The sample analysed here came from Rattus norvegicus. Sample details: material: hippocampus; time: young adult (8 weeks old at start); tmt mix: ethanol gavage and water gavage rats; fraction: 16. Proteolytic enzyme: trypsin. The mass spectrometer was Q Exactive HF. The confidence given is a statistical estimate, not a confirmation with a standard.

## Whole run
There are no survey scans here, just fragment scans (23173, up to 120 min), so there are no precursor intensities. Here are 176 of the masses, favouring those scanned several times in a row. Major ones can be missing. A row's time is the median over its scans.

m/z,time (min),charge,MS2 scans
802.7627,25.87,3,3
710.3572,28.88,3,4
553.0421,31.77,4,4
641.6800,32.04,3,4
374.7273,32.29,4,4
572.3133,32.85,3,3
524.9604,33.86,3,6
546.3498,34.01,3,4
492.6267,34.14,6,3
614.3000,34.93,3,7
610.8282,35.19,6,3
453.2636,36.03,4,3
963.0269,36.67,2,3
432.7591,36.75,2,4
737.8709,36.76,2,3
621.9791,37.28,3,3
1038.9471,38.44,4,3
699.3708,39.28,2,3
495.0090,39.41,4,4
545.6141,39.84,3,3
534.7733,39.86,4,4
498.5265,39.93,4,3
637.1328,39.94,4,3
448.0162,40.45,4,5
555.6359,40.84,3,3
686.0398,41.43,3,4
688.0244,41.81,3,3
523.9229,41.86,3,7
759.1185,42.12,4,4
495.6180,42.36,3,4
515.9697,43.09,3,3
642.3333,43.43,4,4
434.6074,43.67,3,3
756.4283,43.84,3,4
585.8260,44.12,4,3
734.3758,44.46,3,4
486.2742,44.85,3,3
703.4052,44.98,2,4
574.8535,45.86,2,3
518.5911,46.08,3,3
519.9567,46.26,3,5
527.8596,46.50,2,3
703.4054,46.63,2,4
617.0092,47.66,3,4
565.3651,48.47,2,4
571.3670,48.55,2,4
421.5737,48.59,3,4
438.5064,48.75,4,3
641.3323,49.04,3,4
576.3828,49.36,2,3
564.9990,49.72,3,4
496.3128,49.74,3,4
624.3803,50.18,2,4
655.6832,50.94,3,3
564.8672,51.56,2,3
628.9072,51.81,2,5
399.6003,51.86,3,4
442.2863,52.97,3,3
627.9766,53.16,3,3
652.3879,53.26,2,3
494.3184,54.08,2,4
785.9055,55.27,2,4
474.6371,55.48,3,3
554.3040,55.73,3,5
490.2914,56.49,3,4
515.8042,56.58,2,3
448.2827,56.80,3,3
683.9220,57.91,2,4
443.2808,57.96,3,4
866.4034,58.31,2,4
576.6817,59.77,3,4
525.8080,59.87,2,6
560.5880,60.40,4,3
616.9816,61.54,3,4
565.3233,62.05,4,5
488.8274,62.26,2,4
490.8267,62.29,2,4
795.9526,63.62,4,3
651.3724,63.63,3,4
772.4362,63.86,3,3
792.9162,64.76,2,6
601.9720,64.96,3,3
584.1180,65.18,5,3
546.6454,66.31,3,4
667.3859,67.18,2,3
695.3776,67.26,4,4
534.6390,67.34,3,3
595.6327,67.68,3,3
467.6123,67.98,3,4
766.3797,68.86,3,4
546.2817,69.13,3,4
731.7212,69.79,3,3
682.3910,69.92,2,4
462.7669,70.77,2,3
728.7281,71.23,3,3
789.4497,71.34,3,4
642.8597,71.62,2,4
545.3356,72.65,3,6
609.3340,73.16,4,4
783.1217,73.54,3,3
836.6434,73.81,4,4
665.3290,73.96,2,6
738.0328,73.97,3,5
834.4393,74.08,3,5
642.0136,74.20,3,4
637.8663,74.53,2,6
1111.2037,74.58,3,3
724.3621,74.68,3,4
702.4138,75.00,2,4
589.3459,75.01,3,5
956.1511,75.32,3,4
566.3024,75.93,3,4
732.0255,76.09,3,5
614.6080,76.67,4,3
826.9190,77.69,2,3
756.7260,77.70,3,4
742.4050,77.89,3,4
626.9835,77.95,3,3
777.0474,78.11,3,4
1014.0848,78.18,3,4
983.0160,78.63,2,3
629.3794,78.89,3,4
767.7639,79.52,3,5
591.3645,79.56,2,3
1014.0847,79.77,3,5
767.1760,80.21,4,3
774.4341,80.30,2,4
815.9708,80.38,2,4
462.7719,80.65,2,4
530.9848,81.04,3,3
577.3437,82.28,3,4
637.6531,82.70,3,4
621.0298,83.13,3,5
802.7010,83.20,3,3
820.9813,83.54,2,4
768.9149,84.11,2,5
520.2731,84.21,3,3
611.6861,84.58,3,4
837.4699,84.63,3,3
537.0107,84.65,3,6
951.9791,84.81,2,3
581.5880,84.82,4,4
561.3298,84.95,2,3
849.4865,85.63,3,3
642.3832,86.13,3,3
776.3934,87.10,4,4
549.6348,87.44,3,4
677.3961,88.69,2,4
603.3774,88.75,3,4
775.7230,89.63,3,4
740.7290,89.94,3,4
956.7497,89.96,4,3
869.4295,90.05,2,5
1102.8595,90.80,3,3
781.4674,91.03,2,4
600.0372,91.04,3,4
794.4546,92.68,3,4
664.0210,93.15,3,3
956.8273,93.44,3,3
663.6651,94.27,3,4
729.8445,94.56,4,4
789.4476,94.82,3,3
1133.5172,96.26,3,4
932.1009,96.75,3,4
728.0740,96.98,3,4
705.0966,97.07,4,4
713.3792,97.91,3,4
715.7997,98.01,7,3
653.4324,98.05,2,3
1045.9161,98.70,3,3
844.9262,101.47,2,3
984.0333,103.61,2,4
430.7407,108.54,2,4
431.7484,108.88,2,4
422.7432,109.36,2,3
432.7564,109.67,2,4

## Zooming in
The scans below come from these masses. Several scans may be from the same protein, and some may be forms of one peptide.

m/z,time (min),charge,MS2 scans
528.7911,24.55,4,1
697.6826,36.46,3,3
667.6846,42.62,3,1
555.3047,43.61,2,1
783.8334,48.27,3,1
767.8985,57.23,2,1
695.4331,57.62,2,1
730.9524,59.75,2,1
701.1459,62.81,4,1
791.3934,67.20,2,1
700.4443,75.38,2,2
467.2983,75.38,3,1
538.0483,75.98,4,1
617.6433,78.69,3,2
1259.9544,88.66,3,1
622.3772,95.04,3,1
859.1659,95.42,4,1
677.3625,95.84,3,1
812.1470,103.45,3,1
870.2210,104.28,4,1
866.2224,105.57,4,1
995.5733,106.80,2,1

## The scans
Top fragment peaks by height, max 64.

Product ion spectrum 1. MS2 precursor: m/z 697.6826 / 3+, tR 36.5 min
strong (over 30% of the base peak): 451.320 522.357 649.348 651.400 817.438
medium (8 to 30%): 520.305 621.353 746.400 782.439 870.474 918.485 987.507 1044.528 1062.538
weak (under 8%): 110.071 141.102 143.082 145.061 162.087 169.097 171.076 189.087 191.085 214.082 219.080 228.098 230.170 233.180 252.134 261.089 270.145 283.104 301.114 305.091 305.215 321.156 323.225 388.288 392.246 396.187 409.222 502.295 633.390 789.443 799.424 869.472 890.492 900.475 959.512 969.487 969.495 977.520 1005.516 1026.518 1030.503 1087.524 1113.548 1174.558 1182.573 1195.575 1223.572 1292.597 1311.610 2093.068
Fragment ions: 451.320 = y1 | 522.357 = y2 | 651.400 = y3 | 782.439 = y4 | 869.472 = y5 | 392.246 = b1 | 520.305 = b2 | 649.348 = b3 | 746.400 = b4 | 817.438 = b5 | 918.485 = b6 | 1005.516 = b7 | 1062.538 = b8 | 633.390 = y3-H2O | 502.295 = b2-H2O | 799.424 = b5-H2O | 900.475 = b6-H2O | 987.507 = b7-H2O | 1044.528 = b8-H2O | 621.353 = a3 | 789.443 = a5 | 890.492 = a6 | 977.520 = a7 | 141.102 = internal PA-CO | 145.061 = internal SG | 169.097 = internal PA | 171.076 = internal TS-H2O | 189.087 = internal TS | 191.085 = internal SM-CO | 219.080 = internal SM | 252.134 = internal PAT-H2O | 261.089 = internal ME | 270.145 = internal PAT | 305.091 = internal SGC[+57.0215] | 305.215 = whole tag
Top candidate: [+304.2071]-SQEPATSGC[+57.0215]SMEAK[+304.2071]
P(correct): 0.99
Runners-up: -

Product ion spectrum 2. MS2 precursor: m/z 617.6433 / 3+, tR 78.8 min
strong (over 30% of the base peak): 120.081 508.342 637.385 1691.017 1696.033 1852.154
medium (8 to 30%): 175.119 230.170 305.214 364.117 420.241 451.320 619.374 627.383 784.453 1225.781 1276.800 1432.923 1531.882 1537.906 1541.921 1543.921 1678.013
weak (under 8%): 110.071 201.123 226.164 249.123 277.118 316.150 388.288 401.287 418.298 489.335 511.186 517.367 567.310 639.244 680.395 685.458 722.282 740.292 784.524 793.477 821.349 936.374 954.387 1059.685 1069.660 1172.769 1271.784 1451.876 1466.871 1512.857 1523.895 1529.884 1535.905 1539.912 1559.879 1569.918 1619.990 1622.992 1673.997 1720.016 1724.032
Fragment ions: 451.320 = y1 | 226.164 = y1^2 | 508.342 = y2 | 637.385 = y3 | 784.453 = y4 | 364.117 = b3 | 511.186 = b4 | 639.244 = b5 | 740.292 = b6 | 954.387 = b8 | 619.374 = y3-H2O | 722.282 = b6-H2O | 821.349 = b7-H2O | 936.374 = b8-H2O | 316.150 = internal TVD | 120.081 = imm(F) | 305.214 = whole tag
Top candidate: TDM[+15.9949]FQTVDLFEGK[+304.2071]
P(correct): 0.99
Runners-up: -

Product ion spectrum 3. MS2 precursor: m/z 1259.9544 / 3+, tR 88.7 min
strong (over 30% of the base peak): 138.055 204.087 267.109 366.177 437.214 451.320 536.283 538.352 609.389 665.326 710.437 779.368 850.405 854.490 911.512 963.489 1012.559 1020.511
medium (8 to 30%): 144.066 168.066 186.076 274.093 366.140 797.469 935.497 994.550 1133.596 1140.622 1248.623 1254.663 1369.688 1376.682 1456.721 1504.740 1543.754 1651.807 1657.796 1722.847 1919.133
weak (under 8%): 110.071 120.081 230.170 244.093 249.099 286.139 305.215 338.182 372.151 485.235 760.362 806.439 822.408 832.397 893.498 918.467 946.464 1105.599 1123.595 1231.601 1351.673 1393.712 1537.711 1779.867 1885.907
Fragment ions: 451.320 = y1 | 538.352 = y2 | 609.389 = y3 | 710.437 = y4 | 797.469 = y5 | 854.490 = y6 | 911.512 = y7 | 1012.559 = y8 | 1140.622 = y9 | 1254.663 = y10 | 1369.688 = y11 | 1456.721 = y12 | 1543.754 = y13 | 1657.796 = y14 | 1885.907 = y16 | 267.109 = b2 | 366.177 = b3 | 437.214 = b4 | 536.283 = b5 | 665.326 = b6 | 779.368 = b7 | 850.405 = b8 | 963.489 = b9 | 1020.511 = b10 | 1133.596 = b11 | 1248.623 = b12 | 1376.682 = b13 | 1504.740 = b14 | 1651.807 = b15 | 1722.847 = b16 | 1779.867 = b17 | 893.498 = y7-H2O | 994.550 = y8-H2O | 1123.595 = y9-NH3 | 1351.673 = y11-H2O | 249.099 = b2-H2O | 832.397 = b8-H2O | 946.464 = b9-NH3 | 1231.601 = b12-NH3 | 338.182 = a3 | 822.408 = a8 | 935.497 = a9 | 1105.599 = a11 | 244.093 = internal EN | 286.139 = internal GLD | 372.151 = internal DQQ | 485.235 = internal LDQQ | 110.071 = imm(H) | 120.081 = imm(F) | 305.215 = whole tag
Top candidate: [+42.0106]-SHVAVENALGLDQQFAGLDLNSSDNQTGGSTASK[+304.2071]
P(correct): 0.99
Runners-up: -

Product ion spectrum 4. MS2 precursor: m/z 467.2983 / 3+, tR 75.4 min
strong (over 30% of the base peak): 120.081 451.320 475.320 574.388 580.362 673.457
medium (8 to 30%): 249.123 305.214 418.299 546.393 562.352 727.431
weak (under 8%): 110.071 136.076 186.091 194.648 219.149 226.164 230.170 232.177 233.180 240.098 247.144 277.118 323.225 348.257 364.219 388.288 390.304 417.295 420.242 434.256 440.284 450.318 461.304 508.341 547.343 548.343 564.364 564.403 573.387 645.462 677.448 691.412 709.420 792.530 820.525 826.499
Fragment ions: 451.320 = y1 | 226.164 = y1^2 | 580.362 = y2 | 727.431 = y3 | 364.219 = y3^2 | 826.499 = y4 | 418.299 = b1 | 475.320 = b2 | 574.388 = b3 | 673.457 = b4 | 820.525 = b5 | 562.352 = y2-H2O | 709.420 = y3-H2O | 390.304 = a1 | 546.393 = a3 | 645.462 = a4 | 792.530 = a5 | 219.149 = internal VF-CO | 247.144 = internal VF | 249.123 = internal FE-CO | 277.118 = internal FE | 120.081 = imm(F) | 305.214 = whole tag
Top candidate: [+304.2071]-LGVVFEK[+304.2071]
P(correct): 0.99
Runners-up: -

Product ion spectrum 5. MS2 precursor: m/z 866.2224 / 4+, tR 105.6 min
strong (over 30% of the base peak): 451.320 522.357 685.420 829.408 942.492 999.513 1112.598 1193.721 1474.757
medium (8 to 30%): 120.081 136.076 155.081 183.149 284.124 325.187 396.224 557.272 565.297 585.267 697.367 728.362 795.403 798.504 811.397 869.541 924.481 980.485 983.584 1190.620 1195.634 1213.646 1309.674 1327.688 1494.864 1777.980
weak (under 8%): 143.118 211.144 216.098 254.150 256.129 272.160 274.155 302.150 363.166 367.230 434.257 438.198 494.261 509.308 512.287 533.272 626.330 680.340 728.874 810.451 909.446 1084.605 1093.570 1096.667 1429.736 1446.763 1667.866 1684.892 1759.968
Fragment ions: 451.320 = y1 | 522.357 = y2 | 685.420 = y3 | 798.504 = y4 | 869.541 = y5 | 983.584 = y6 | 1096.667 = y7 | 1193.721 = y8 | 1494.864 = y11 | 1777.980 = y14 | 434.257 = b1 | 565.297 = b2 | 728.362 = b3 | 829.408 = b4 | 942.492 = b5 | 999.513 = b6 | 1112.598 = b7 | 1213.646 = b8 | 1327.688 = b9 | 1474.757 = b10 | 1684.892 = b12 | 1759.968 = y14-H2O | 811.397 = b4-H2O | 924.481 = b5-H2O | 1195.634 = b8-H2O | 1309.674 = b9-H2O | 1667.866 = b12-NH3 | 1084.605 = a7 | 1446.763 = a10 | 155.081 = internal PG | 183.149 = internal PI-CO | 211.144 = internal PI | 216.098 = internal TN | 254.150 = internal TLG-H2O | 272.160 = internal TLG | 284.124 = internal PGE | 302.150 = internal PGF | 325.187 = internal PLN | 363.166 = internal TNF | 396.224 = internal PLNA | 438.198 = internal PGEPG | 494.261 = internal PIPGE | 509.308 = internal PLNAI | 512.287 = internal PGFPL | 585.267 = internal PGEPGF | 626.330 = internal PGFPLN | 120.081 = imm(F) | 136.076 = imm(Y)
Top candidate: [+304.2071]-EMYTLGITNFPIPGEPGFPLNAIYAK[+304.2071]
P(correct): 0.99
Runners-up: -

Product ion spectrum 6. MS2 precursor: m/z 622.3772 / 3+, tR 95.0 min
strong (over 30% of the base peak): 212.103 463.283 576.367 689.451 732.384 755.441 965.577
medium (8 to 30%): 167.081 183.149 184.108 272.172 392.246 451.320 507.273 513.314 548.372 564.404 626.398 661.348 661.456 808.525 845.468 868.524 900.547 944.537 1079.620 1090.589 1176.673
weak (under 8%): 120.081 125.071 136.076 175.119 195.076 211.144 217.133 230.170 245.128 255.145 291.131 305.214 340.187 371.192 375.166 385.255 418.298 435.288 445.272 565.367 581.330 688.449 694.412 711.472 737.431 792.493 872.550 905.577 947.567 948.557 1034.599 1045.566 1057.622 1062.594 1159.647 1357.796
Fragment ions: 175.119 = y1 | 272.172 = y2 | 385.255 = y3 | 513.314 = y4 | 626.398 = y5 | 755.441 = y6 | 868.524 = y7 | 965.577 = y8 | 1079.620 = y9 | 1176.673 = y10 | 392.246 = b1 | 463.283 = b2 | 576.367 = b3 | 689.451 = b4 | 900.547 = b6 | 255.145 = y2-NH3 | 947.567 = y8-H2O | 948.557 = y8-NH3 | 1062.594 = y9-NH3 | 1159.647 = y10-NH3 | 445.272 = b2-H2O | 435.288 = a2 | 548.372 = a3 | 661.456 = a4 | 872.550 = a6 | 183.149 = internal LP-CO | 184.108 = internal PN-CO | 211.144 = internal LP | 212.103 = internal PN | 340.187 = internal PLE | 371.192 = internal ELQ | 581.330 = internal PLELQ | 694.412 = internal PLELQL | 305.214 = whole tag
Top candidate: [+304.2071]-SALLPNPLELQLPR
P(correct): 0.99
Runners-up: -

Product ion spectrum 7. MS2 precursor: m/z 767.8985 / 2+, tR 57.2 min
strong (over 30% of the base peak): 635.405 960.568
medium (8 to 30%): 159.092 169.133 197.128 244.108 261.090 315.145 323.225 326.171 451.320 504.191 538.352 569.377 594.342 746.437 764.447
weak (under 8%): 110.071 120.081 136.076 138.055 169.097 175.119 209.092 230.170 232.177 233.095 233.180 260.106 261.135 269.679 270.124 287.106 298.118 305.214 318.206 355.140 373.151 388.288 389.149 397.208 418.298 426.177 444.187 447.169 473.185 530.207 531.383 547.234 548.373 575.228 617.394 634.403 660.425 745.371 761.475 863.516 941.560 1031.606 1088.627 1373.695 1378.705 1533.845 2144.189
Fragment ions: 451.320 = y1 | 538.352 = y2 | 635.405 = y3 | 764.447 = y4 | 863.516 = y5 | 960.568 = y6 | 1031.606 = y7 | 1088.627 = y8 | 261.090 = b2 | 447.169 = b3 | 504.191 = b4 | 575.228 = b5 | 617.394 = y3-H2O | 746.437 = y4-H2O | 233.095 = a2 | 547.234 = a5 | 169.097 = internal AP | 169.133 = internal PV-CO | 197.128 = internal PV | 244.108 = internal WG | 315.145 = internal WGA | 326.171 = internal PVE | 355.140 = internal EWG-H2O | 373.151 = internal EWG | 397.208 = internal APVE | 444.187 = internal EWGA | 159.092 = imm(W) | 305.214 = whole tag
Top candidate: MEWGAPVEPSK[+304.2071]
P(correct): 0.99
Runners-up: -

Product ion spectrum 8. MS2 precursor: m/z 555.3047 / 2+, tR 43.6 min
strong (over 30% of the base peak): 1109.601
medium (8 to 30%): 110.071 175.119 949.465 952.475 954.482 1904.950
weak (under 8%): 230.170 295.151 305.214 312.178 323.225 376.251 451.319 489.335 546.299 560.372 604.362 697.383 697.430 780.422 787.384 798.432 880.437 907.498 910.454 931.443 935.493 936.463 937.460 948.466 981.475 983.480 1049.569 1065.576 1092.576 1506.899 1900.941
Fragment ions: 175.119 = y1 | 312.178 = y2 | 697.383 = b4 | 798.432 = b5 | 935.493 = b6 | 295.151 = y2-NH3 | 780.422 = b5-H2O | 907.498 = a6 | 546.299 = precursor-H2O^2 | 1109.601 = precursor | 110.071 = imm(H) | 305.214 = whole tag
Top candidate: [+304.2071]-SGTFTHR
P(correct): 0.35
Runners-up: -

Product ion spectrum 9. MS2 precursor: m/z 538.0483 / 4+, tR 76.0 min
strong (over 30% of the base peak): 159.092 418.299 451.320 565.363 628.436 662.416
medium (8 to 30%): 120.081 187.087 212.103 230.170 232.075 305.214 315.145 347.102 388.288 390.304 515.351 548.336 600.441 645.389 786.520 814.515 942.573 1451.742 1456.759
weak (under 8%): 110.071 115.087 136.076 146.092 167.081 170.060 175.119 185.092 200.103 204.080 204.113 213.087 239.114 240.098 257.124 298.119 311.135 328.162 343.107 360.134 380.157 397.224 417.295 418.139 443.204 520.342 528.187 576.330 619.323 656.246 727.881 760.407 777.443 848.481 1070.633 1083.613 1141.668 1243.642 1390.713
Fragment ions: 451.320 = y1 | 565.363 = y2 | 662.416 = y3 | 777.443 = y4 | 848.481 = y5 | 418.299 = b1 | 515.351 = b2 | 628.436 = b3 | 814.515 = b4 | 942.573 = b5 | 1070.633 = b6 | 1141.668 = b7 | 548.336 = y2-NH3 | 645.389 = y3-NH3 | 390.304 = a1 | 600.441 = a3 | 786.520 = a4 | 185.092 = internal DP-CO | 200.103 = internal QA | 204.080 = internal AC[+57.0215]-CO | 212.103 = internal PN | 213.087 = internal DP | 232.075 = internal AC[+57.0215] | 257.124 = internal QQ | 315.145 = internal WQ | 328.162 = internal QQA | 347.102 = internal C[+57.0215]AD | 360.134 = internal QAC[+57.0215] | 397.224 = internal PLW | 418.139 = internal AC[+57.0215]AD | 443.204 = internal WQQ | 159.092 = imm(W) | 305.214 = whole tag
Top candidate: [+304.2071]-LPLWQQAC[+57.0215]ADPNK[+304.2071]
P(correct): 0.99
Runners-up: -

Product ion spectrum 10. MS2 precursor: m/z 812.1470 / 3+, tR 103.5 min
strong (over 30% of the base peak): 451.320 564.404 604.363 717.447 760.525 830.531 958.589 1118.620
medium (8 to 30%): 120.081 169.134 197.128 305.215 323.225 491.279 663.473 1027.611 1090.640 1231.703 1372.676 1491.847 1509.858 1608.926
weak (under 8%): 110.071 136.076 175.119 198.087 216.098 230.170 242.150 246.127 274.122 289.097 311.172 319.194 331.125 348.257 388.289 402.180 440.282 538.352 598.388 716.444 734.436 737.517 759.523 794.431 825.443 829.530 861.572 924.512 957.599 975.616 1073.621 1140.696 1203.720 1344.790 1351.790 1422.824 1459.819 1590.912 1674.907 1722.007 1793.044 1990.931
Fragment ions: 451.320 = y1 | 564.404 = y2 | 663.473 = y3 | 760.525 = y4 | 861.572 = y5 | 975.616 = y6 | 1090.640 = y7 | 1203.720 = y8 | 491.279 = b2 | 604.363 = b3 | 717.447 = b4 | 830.531 = b5 | 958.589 = b6 | 1118.620 = b7 | 1231.703 = b8 | 1344.790 = b9 | 1459.819 = b10 | 1674.907 = b12 | 957.599 = y6-H2O | 1073.621 = y7-NH3 | 169.134 = internal PV-CO | 197.128 = internal PV | 198.087 = internal NT-H2O | 216.098 = internal NT | 242.150 = internal LQ | 246.127 = internal C[+57.0215]L-CO | 274.122 = internal C[+57.0215]L | 289.097 = internal QC[+57.0215] | 331.125 = internal DNT | 402.180 = internal LQC[+57.0215] | 305.215 = whole tag
Top candidate: [+304.2071]-GEILLQC[+57.0215]LLDNTPVLK[+304.2071]
P(correct): 0.99
Runners-up: -

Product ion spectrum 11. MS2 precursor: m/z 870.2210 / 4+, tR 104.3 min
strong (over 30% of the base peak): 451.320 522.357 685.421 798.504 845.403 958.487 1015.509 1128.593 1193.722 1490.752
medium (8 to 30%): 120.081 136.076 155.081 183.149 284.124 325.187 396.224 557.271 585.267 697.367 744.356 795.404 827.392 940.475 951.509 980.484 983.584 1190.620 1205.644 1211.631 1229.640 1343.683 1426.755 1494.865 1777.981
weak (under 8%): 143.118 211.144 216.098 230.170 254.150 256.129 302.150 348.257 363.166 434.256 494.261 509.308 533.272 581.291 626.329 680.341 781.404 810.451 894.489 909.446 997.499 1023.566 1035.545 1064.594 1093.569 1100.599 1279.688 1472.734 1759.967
Compared with scan 5, this peptide measures about 15.99 Da heavier. Recurring here: scan 5's y1, y2, y3, y4, y6, y8, y11 and y14. Moved by the same mass: scan 5's b2 to 581.291, b3 to 744.356, b4 to 845.403, b5 to 958.487, b6 to 1015.509.
Fragment ions: 451.320 = y1 | 522.357 = y2 | 685.421 = y3 | 798.504 = y4 | 983.584 = y6 | 1193.722 = y8 | 1494.865 = y11 | 1777.981 = y14 | 434.256 = b1 | 581.291 = b2 | 744.356 = b3 | 845.403 = b4 | 958.487 = b5 | 1015.509 = b6 | 1128.593 = b7 | 1229.640 = b8 | 1343.683 = b9 | 1490.752 = b10 | 1759.967 = y14-H2O | 781.404 = b4-CH4SO | 827.392 = b4-H2O | 894.489 = b5-CH4SO | 940.475 = b5-H2O | 951.509 = b6-CH4SO | 997.499 = b6-H2O | 1064.594 = b7-CH4SO | 1211.631 = b8-H2O | 1279.688 = b9-CH4SO | 1426.755 = b10-CH4SO | 1472.734 = b10-H2O | 1100.599 = a7 | 155.081 = internal PG | 183.149 = internal PI-CO | 211.144 = internal PI | 216.098 = internal TN | 284.124 = internal PGE | 302.150 = internal PGF | 325.187 = internal PLN | 363.166 = internal TNF | 396.224 = internal PLNA | 494.261 = internal PIPGE | 509.308 = internal PLNAI | 585.267 = internal PGEPGF | 626.329 = internal PGFPLN | 120.081 = imm(F) | 136.076 = imm(Y)
Top candidate: [+304.2071]-EM[+15.9949]YTLGITNFPIPGEPGFPLNAIYAK[+304.2071]
P(correct): 0.99
Runners-up: -

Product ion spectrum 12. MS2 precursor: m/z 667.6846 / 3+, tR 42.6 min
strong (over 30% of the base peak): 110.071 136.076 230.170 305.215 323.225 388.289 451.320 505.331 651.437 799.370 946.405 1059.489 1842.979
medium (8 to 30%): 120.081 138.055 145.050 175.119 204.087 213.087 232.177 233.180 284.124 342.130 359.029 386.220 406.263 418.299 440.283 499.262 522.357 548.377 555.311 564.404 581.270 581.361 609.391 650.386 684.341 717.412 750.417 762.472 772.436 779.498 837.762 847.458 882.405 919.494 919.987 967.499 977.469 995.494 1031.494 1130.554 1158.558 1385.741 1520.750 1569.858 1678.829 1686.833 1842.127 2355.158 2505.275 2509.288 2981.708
Fragment ions: 451.320 = y1 | 564.404 = y2 | 651.437 = y3 | 779.498 = y4 | 499.262 = b4 | 684.341 = b6 | 799.370 = b7 | 946.405 = b8 | 1059.489 = b9 | 762.472 = y4-NH3 | 882.405 = b8-CH4SO | 995.494 = b9-CH4SO | 1158.558 = b10-CH4SO | 1031.494 = a9 | 136.076 = imm(Y) | 305.215 = whole tag
Top candidate: RNVEGQDM[+15.9949]LYQSLK[+304.2071]
P(correct): 0.99
Runners-up: -

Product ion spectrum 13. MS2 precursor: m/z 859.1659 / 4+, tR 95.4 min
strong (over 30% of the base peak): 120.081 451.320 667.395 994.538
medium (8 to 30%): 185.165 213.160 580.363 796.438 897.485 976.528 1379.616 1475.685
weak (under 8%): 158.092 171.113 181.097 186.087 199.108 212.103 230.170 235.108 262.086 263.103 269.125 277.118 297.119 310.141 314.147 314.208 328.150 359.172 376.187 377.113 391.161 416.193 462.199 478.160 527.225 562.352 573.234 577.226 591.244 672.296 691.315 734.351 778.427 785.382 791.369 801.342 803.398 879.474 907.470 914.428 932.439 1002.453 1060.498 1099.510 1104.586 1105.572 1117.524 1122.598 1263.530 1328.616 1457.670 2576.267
Fragment ions: 451.320 = y1 | 580.363 = y2 | 667.395 = y3 | 796.438 = y4 | 897.485 = y5 | 994.538 = y6 | 1122.598 = y7 | 213.160 = b2 | 314.208 = b3 | 803.398 = b7 | 932.439 = b8 | 1060.498 = b9 | 1117.524 = b10 | 1328.616 = b12 | 1475.685 = b13 | 562.352 = y2-H2O | 778.427 = y4-H2O | 879.474 = y5-H2O | 976.528 = y6-H2O | 1104.586 = y7-H2O | 1105.572 = y7-NH3 | 672.296 = b6-H2O | 785.382 = b7-H2O | 914.428 = b8-H2O | 1099.510 = b10-H2O | 1457.670 = b13-H2O | 185.165 = a2 | 158.092 = internal QG-CO | 171.113 = internal PT-CO | 181.097 = internal PT-H2O | 186.087 = internal QG | 199.108 = internal PT | 212.103 = internal PN | 235.108 = internal DF-CO | 262.086 = internal TC[+57.0215] | 263.103 = internal DF | 269.125 = internal GPN | 277.118 = internal FE | 310.141 = internal PTE-H2O | 314.147 = internal NAQ | 328.150 = internal PTE | 359.172 = internal PNF | 376.187 = internal FLD | 377.113 = internal C[+57.0215]TD | 391.161 = internal FEN | 416.193 = internal GPNF | 462.199 = internal FENA | 478.160 = internal TC[+57.0215]TD | 734.351 = internal PNFFLD | 120.081 = imm(F)
Top candidate: VLTC[+57.0215]TDLEQGPNFFLDFENAQPTESEK[+304.2071]
P(correct): 0.99
Runners-up: -

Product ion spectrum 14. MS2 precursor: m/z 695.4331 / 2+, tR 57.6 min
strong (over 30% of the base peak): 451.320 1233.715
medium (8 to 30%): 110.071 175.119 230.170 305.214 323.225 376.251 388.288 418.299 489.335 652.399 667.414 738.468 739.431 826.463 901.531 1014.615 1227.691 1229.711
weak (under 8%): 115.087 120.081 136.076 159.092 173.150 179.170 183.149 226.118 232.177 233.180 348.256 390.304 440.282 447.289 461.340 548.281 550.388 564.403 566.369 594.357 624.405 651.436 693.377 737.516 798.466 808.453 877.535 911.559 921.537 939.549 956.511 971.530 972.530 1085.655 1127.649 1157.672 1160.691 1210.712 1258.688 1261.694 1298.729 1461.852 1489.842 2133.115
Fragment ions: 451.320 = y1 | 564.403 = y2 | 651.436 = y3 | 738.468 = y4 | 901.531 = y5 | 1014.615 = y6 | 376.251 = b1 | 489.335 = b2 | 652.399 = b3 | 739.431 = b4 | 826.463 = b5 | 939.549 = b6 | 808.453 = b5-H2O | 921.537 = b6-H2O | 348.256 = a1 | 461.340 = a2 | 624.405 = a3 | 798.466 = a5 | 136.076 = imm(Y) | 305.214 = whole tag
Top candidate: [+304.2071]-ALYSSIK[+304.2071]
P(correct): 0.85
Runners-up: [+304.2071]-ALYSSLK[+304.2071] (confidence 0.15)
Mass alone cannot separate the I and L versions.

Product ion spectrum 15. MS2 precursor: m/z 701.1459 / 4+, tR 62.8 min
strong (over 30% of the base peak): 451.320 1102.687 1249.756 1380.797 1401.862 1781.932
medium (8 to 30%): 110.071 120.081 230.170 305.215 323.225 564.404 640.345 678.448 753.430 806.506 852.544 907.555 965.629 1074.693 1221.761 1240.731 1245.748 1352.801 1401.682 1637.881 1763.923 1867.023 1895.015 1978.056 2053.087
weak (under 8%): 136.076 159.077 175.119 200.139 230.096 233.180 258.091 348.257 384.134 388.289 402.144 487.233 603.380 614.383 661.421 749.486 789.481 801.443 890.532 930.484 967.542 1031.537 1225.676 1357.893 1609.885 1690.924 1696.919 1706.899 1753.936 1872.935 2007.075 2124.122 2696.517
Fragment ions: 451.320 = y1 | 564.404 = y2 | 678.448 = y3 | 749.486 = y4 | 806.506 = y5 | 907.555 = y6 | 852.544 = b2 | 965.629 = b3 | 1102.687 = b4 | 1249.756 = b5 | 1380.797 = b6 | 1637.881 = b8 | 1781.932 = b10 | 1895.015 = b11 | 2053.087 = b13 | 2124.122 = b14 | 661.421 = y3-NH3 | 789.481 = y5-NH3 | 890.532 = y6-NH3 | 1706.899 = b9-H2O | 1763.923 = b10-H2O | 1978.056 = b12-H2O | 1074.693 = a4 | 1221.761 = a5 | 1352.801 = a6 | 1609.885 = a8 | 1753.936 = a10 | 1867.023 = a11 | 159.077 = internal TG | 230.096 = internal PC[+57.0215]-CO | 258.091 = internal PC[+57.0215] | 402.144 = internal PC[+57.0215]SG | 110.071 = imm(H) | 120.081 = imm(F) | 305.215 = whole tag
Top candidate: [+304.2071]-K[+304.2071]DIHFMPC[+57.0215]SGLTGANIK[+304.2071]
P(correct): 0.60
Runners-up: [+304.2071]-K[+304.2071]DIHFMPC[+57.0215]SGLTGANLK[+304.2071] (confidence 0.40)
Mass alone cannot separate the I and L versions.

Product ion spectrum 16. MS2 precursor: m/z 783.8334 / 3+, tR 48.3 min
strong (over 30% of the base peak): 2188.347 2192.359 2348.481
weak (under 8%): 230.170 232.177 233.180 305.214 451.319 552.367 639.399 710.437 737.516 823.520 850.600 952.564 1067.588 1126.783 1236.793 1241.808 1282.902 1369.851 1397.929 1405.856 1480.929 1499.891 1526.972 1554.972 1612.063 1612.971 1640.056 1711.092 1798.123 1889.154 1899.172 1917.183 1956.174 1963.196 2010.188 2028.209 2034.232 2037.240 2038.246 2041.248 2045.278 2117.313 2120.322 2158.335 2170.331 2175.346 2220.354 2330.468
Fragment ions: 451.319 = y1 | 552.367 = y2 | 639.399 = y3 | 710.437 = y4 | 823.520 = y5 | 952.564 = y6 | 1067.588 = y7 | 1499.891 = y8 | 1612.971 = y9 | 737.516 = b1 | 850.600 = b2 | 1282.902 = b3 | 1397.929 = b4 | 1526.972 = b5 | 1640.056 = b6 | 1711.092 = b7 | 1798.123 = b8 | 1899.172 = b9 | 1612.063 = a6 | 305.214 = whole tag
Top candidate: [+304.2071]-K[+304.2071]LK[+304.2071]DELASTK[+304.2071]
P(correct): 0.99
Runners-up: -

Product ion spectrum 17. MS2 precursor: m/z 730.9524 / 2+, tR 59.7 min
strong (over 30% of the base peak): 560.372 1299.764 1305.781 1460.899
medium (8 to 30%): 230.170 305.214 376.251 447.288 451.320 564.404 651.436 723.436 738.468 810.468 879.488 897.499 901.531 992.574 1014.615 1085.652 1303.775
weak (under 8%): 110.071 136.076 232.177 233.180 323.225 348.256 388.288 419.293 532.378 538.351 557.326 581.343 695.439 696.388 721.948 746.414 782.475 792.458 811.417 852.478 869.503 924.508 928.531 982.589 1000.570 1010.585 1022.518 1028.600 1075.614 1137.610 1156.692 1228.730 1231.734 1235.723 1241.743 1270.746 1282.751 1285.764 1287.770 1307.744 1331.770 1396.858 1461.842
Against scan 14, this peptide measures about 71.04 Da heavier. The peaks in common include scan 14's b1, y1, y2, y3, y4, y5 and y6. Moved by the same mass: that scan's b2 to 560.372 (b3 here), b3 to 723.436 (b4 here), b4 to 810.468 (b5 here), b5 to 897.499 (b6 here), b6 to 1010.585 (b7 here).
Fragment ions: 451.320 = y1 | 564.404 = y2 | 651.436 = y3 | 738.468 = y4 | 901.531 = y5 | 1014.615 = y6 | 1085.652 = y7 | 376.251 = b1 | 447.288 = b2 | 560.372 = b3 | 723.436 = b4 | 810.468 = b5 | 897.499 = b6 | 1010.585 = b7 | 792.458 = b5-H2O | 879.488 = b6-H2O | 992.574 = b7-H2O | 348.256 = a1 | 419.293 = a2 | 532.378 = a3 | 695.439 = a4 | 782.475 = a5 | 869.503 = a6 | 982.589 = a7 | 721.948 = precursor-H2O^2 | 1460.899 = precursor | 136.076 = imm(Y) | 305.214 = whole tag
Top candidate: [+304.2071]-AALYSSIK[+304.2071]
P(correct): 0.99
Runners-up: -

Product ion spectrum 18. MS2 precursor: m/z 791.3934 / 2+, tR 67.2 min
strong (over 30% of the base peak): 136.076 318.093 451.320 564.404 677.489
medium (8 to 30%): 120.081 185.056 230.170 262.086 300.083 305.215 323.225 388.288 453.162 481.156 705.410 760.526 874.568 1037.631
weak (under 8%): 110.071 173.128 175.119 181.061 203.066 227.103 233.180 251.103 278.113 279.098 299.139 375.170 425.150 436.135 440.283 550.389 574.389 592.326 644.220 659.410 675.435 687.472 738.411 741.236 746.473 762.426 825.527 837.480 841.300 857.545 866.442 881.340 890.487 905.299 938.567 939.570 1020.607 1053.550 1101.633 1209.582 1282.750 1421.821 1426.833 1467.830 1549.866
Fragment ions: 451.320 = y1 | 564.404 = y2 | 677.489 = y3 | 938.567 = y5 | 1101.633 = y6 | 203.066 = b2 | 318.093 = b3 | 481.156 = b4 | 644.220 = b5 | 905.299 = b7 | 760.526 = y4-CH4SO | 874.568 = y5-CH4SO | 1037.631 = y6-CH4SO | 185.056 = b2-H2O | 300.083 = b3-H2O | 741.236 = b6-NH3 | 841.300 = b7-CH4SO | 453.162 = a4 | 251.103 = internal DY-CO | 262.086 = internal NM[+15.9949] | 278.113 = internal YN | 279.098 = internal DY | 375.170 = internal NM[+15.9949]L | 425.150 = internal YNM[+15.9949] | 136.076 = imm(Y) | 305.215 = whole tag | 939.570 = y5 M+1
Top candidate: DSDYYNM[+15.9949]LLK[+304.2071]
P(correct): 0.99
Runners-up: -

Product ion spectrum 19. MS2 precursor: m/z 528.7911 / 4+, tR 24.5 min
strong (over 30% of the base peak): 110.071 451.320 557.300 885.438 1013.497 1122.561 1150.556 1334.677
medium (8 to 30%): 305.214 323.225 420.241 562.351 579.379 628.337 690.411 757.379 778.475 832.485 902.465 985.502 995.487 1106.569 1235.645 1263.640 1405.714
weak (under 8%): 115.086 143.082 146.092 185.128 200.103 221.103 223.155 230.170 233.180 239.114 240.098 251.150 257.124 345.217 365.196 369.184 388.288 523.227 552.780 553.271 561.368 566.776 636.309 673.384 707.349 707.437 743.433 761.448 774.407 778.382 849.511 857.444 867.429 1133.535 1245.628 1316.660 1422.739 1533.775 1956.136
Fragment ions: 451.320 = y1 | 579.379 = y2 | 707.437 = y3 | 778.475 = y4 | 849.511 = y5 | 420.241 = b1 | 557.300 = b2 | 628.337 = b3 | 757.379 = b4 | 885.438 = b5 | 1013.497 = b6 | 1150.556 = b7 | 1263.640 = b8 | 1334.677 = b9 | 1405.714 = b10 | 1533.775 = b11 | 561.368 = y2-H2O | 562.351 = y2-NH3 | 690.411 = y3-NH3 | 761.448 = y4-NH3 | 832.485 = y5-NH3 | 867.429 = b5-H2O | 995.487 = b6-H2O | 1133.535 = b7-NH3 | 566.776 = b7-H2O^2 | 1245.628 = b8-H2O | 1316.660 = b9-H2O | 857.444 = a5 | 985.502 = a6 | 1122.561 = a7 | 1235.645 = a8 | 115.086 = internal AA-CO | 143.082 = internal AA | 185.128 = internal IA | 200.103 = internal AQ | 223.155 = internal HI-CO | 251.150 = internal HI | 257.124 = internal QQ | 523.227 = internal EQQH | 110.071 = imm(H) | 305.214 = whole tag
Top candidate: [+304.2071]-DHAEQQHIAAQQK[+304.2071]
P(correct): 0.99
Runners-up: -

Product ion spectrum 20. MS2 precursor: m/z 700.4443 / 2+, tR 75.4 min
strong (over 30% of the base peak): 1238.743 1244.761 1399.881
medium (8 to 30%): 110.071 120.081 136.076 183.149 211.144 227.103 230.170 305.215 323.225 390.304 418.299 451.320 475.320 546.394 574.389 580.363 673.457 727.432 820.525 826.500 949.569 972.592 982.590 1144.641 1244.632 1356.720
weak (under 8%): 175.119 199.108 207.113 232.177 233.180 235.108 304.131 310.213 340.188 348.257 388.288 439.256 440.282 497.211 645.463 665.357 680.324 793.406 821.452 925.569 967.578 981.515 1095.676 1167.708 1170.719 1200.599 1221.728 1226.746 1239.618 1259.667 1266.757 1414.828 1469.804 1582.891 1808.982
The same neutral mass as scan 4, in a different charge state and at about the same time. The peaks in common include that scan's b2, b3, b4, b5, y1, y2, y3 and y4.
Fragment ions: 451.320 = y1 | 580.363 = y2 | 727.432 = y3 | 826.500 = y4 | 925.569 = y5 | 982.590 = y6 | 418.299 = b1 | 475.320 = b2 | 574.389 = b3 | 673.457 = b4 | 820.525 = b5 | 949.569 = b6 | 390.304 = a1 | 546.394 = a3 | 645.463 = a4 | 1399.881 = precursor | 120.081 = imm(F) | 305.215 = whole tag
Top candidate: [+304.2071]-LGVVFEK[+304.2071]
P(correct): 0.99
Runners-up: -

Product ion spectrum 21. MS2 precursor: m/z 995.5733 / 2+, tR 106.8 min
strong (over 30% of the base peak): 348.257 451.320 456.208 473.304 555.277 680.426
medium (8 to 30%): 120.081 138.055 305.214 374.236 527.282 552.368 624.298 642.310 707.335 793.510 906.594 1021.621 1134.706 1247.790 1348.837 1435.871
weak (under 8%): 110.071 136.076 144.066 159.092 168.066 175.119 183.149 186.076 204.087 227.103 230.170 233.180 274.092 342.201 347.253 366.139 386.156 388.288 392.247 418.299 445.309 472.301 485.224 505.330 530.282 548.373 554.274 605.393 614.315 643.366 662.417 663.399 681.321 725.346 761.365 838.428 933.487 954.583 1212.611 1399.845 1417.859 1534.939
Fragment ions: 451.320 = y1 | 552.368 = y2 | 680.426 = y3 | 793.510 = y4 | 906.594 = y5 | 1021.621 = y6 | 1134.706 = y7 | 1247.790 = y8 | 1348.837 = y9 | 1435.871 = y10 | 1534.939 = y11 | 456.208 = b1 | 555.277 = b2 | 642.310 = b3 | 662.417 = y3-H2O | 663.399 = y3-NH3 | 1417.859 = y10-H2O | 624.298 = b3-H2O | 725.346 = b4-H2O | 838.428 = b5-H2O | 527.282 = a2 | 614.315 = a3 | 342.201 = internal LLD | 305.214 = whole tag
Top candidate: [+304.2071]-C[+47.9847]VSTLLDLIQTK[+304.2071]
P(correct): 0.90
Runners-up: -

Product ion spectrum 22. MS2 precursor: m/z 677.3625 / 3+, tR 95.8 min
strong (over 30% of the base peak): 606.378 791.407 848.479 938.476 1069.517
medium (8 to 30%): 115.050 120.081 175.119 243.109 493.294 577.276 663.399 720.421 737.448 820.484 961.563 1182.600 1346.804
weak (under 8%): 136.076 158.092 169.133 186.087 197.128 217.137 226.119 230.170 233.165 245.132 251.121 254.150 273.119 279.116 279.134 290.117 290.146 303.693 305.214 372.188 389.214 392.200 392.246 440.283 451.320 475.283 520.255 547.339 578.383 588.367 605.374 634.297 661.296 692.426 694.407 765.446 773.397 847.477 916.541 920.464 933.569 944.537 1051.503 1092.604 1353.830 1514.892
Fragment ions: 175.119 = y1 | 290.146 = y2 | 389.214 = y3 | 520.255 = y4 | 577.276 = y5 | 791.407 = y7 | 938.476 = y8 | 1069.517 = y9 | 1182.600 = y10 | 392.246 = b1 | 493.294 = b2 | 606.378 = b3 | 663.399 = b4 | 720.421 = b5 | 848.479 = b6 | 961.563 = b7 | 1092.604 = b8 | 158.092 = y1-NH3 | 273.119 = y2-NH3 | 372.188 = y3-NH3 | 661.296 = y6-NH3 | 773.397 = y7-H2O | 920.464 = y8-H2O | 1051.503 = y9-H2O | 475.283 = b2-H2O | 588.367 = b3-H2O | 944.537 = b7-NH3 | 578.383 = a3 | 692.426 = a5 | 820.484 = a6 | 933.569 = a7 | 115.050 = internal GG | 186.087 = internal GQ | 217.137 = internal IM-CO | 243.109 = internal GGQ | 245.132 = internal IM | 251.121 = internal MF-CO | 279.116 = internal MF | 290.117 = internal TGM | 392.200 = internal IMF | 120.081 = imm(F) | 305.214 = whole tag
Top candidate: [+304.2071]-STIGGQIMFLTGMVDR
P(correct): 0.99
Runners-up: -

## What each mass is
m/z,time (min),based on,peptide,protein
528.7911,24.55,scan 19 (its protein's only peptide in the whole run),[+304.2071]-DHAEQQHIAAQQK[+304.2071],Inip (rests on one peptide)
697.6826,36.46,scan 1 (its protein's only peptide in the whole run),[+304.2071]-SQEPATSGC[+57.0215]SMEAK[+304.2071],Cep170 (rests on one peptide)
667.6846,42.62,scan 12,RNVEGQDM[+15.9949]LYQSLK[+304.2071],Ap2b1
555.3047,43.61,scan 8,[+304.2071]-SGTFTHR (only a guess),"Ap2b1, if the peptide is right"
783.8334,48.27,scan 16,[+304.2071]-K[+304.2071]LK[+304.2071]DELASTK[+304.2071],Bcap31
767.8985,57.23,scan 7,MEWGAPVEPSK[+304.2071],Gspt2
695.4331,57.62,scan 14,[+304.2071]-ALYSSIK[+304.2071],Psd
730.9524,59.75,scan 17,[+304.2071]-AALYSSIK[+304.2071],Psd
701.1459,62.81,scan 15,[+304.2071]-K[+304.2071]DIHFMPC[+57.0215]SGLTGANIK[+304.2071] (I or L uncertain),Gspt2
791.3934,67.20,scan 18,DSDYYNM[+15.9949]LLK[+304.2071],Ap2b1
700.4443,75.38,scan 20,[+304.2071]-LGVVFEK[+304.2071],Inppl1
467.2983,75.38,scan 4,[+304.2071]-LGVVFEK[+304.2071],Inppl1
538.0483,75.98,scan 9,[+304.2071]-LPLWQQAC[+57.0215]ADPNK[+304.2071],Baiap2
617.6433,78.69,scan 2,TDM[+15.9949]FQTVDLFEGK[+304.2071],Tagln
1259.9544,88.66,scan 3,[+42.0106]-SHVAVENALGLDQQFAGLDLNSSDNQTGGSTASK[+304.2071],Ddx3x
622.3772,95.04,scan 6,[+304.2071]-SALLPNPLELQLPR,Inppl1
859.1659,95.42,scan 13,VLTC[+57.0215]TDLEQGPNFFLDFENAQPTESEK[+304.2071],Cyrib
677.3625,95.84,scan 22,[+304.2071]-STIGGQIMFLTGMVDR,Gspt2
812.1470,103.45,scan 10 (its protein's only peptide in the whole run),[+304.2071]-GEILLQC[+57.0215]LLDNTPVLK[+304.2071],Cep68 (rests on one peptide)
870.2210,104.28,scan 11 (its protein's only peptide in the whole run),[+304.2071]-EM[+15.9949]YTLGITNFPIPGEPGFPLNAIYAK[+304.2071],Arpc3 (rests on one peptide)
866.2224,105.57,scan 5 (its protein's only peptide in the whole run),[+304.2071]-EMYTLGITNFPIPGEPGFPLNAIYAK[+304.2071],Arpc3 (rests on one peptide)
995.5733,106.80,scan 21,[+304.2071]-C[+47.9847]VSTLLDLIQTK[+304.2071],Ap2b1 (or a close relative)

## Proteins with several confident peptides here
- Scans 4, 6 and 20: 2 peptides of Phosphatidylinositol 3,4,5-trisphosphate 5-phosphatase 2 (Inppl1, Q9WVR3). These scans cover residues 378-384 and 1143-1156 of its 1257 residues.
- Scans 7, 15 and 22: 3 peptides of G1 to S phase transition 2 (Gspt2, A0A096MJE3). These scans cover residues 110-120, 221-236 and 387-403 of its 632 residues.
- Scans 12, 18 and 21: 3 peptides of AP-2 complex subunit beta (Ap2b1, P62944). These scans cover residues 273-282, 391-402 and 879-892 of its 937 residues. 1 of the peptides could also come from a close relative. Scan 8 may belong here too.
- Scans 14 and 17: 2 peptides of Pleckstrin and Sec7 domain containing (Psd, A0A8I6GKK2). These scans cover residues 223-230 of its 550 residues.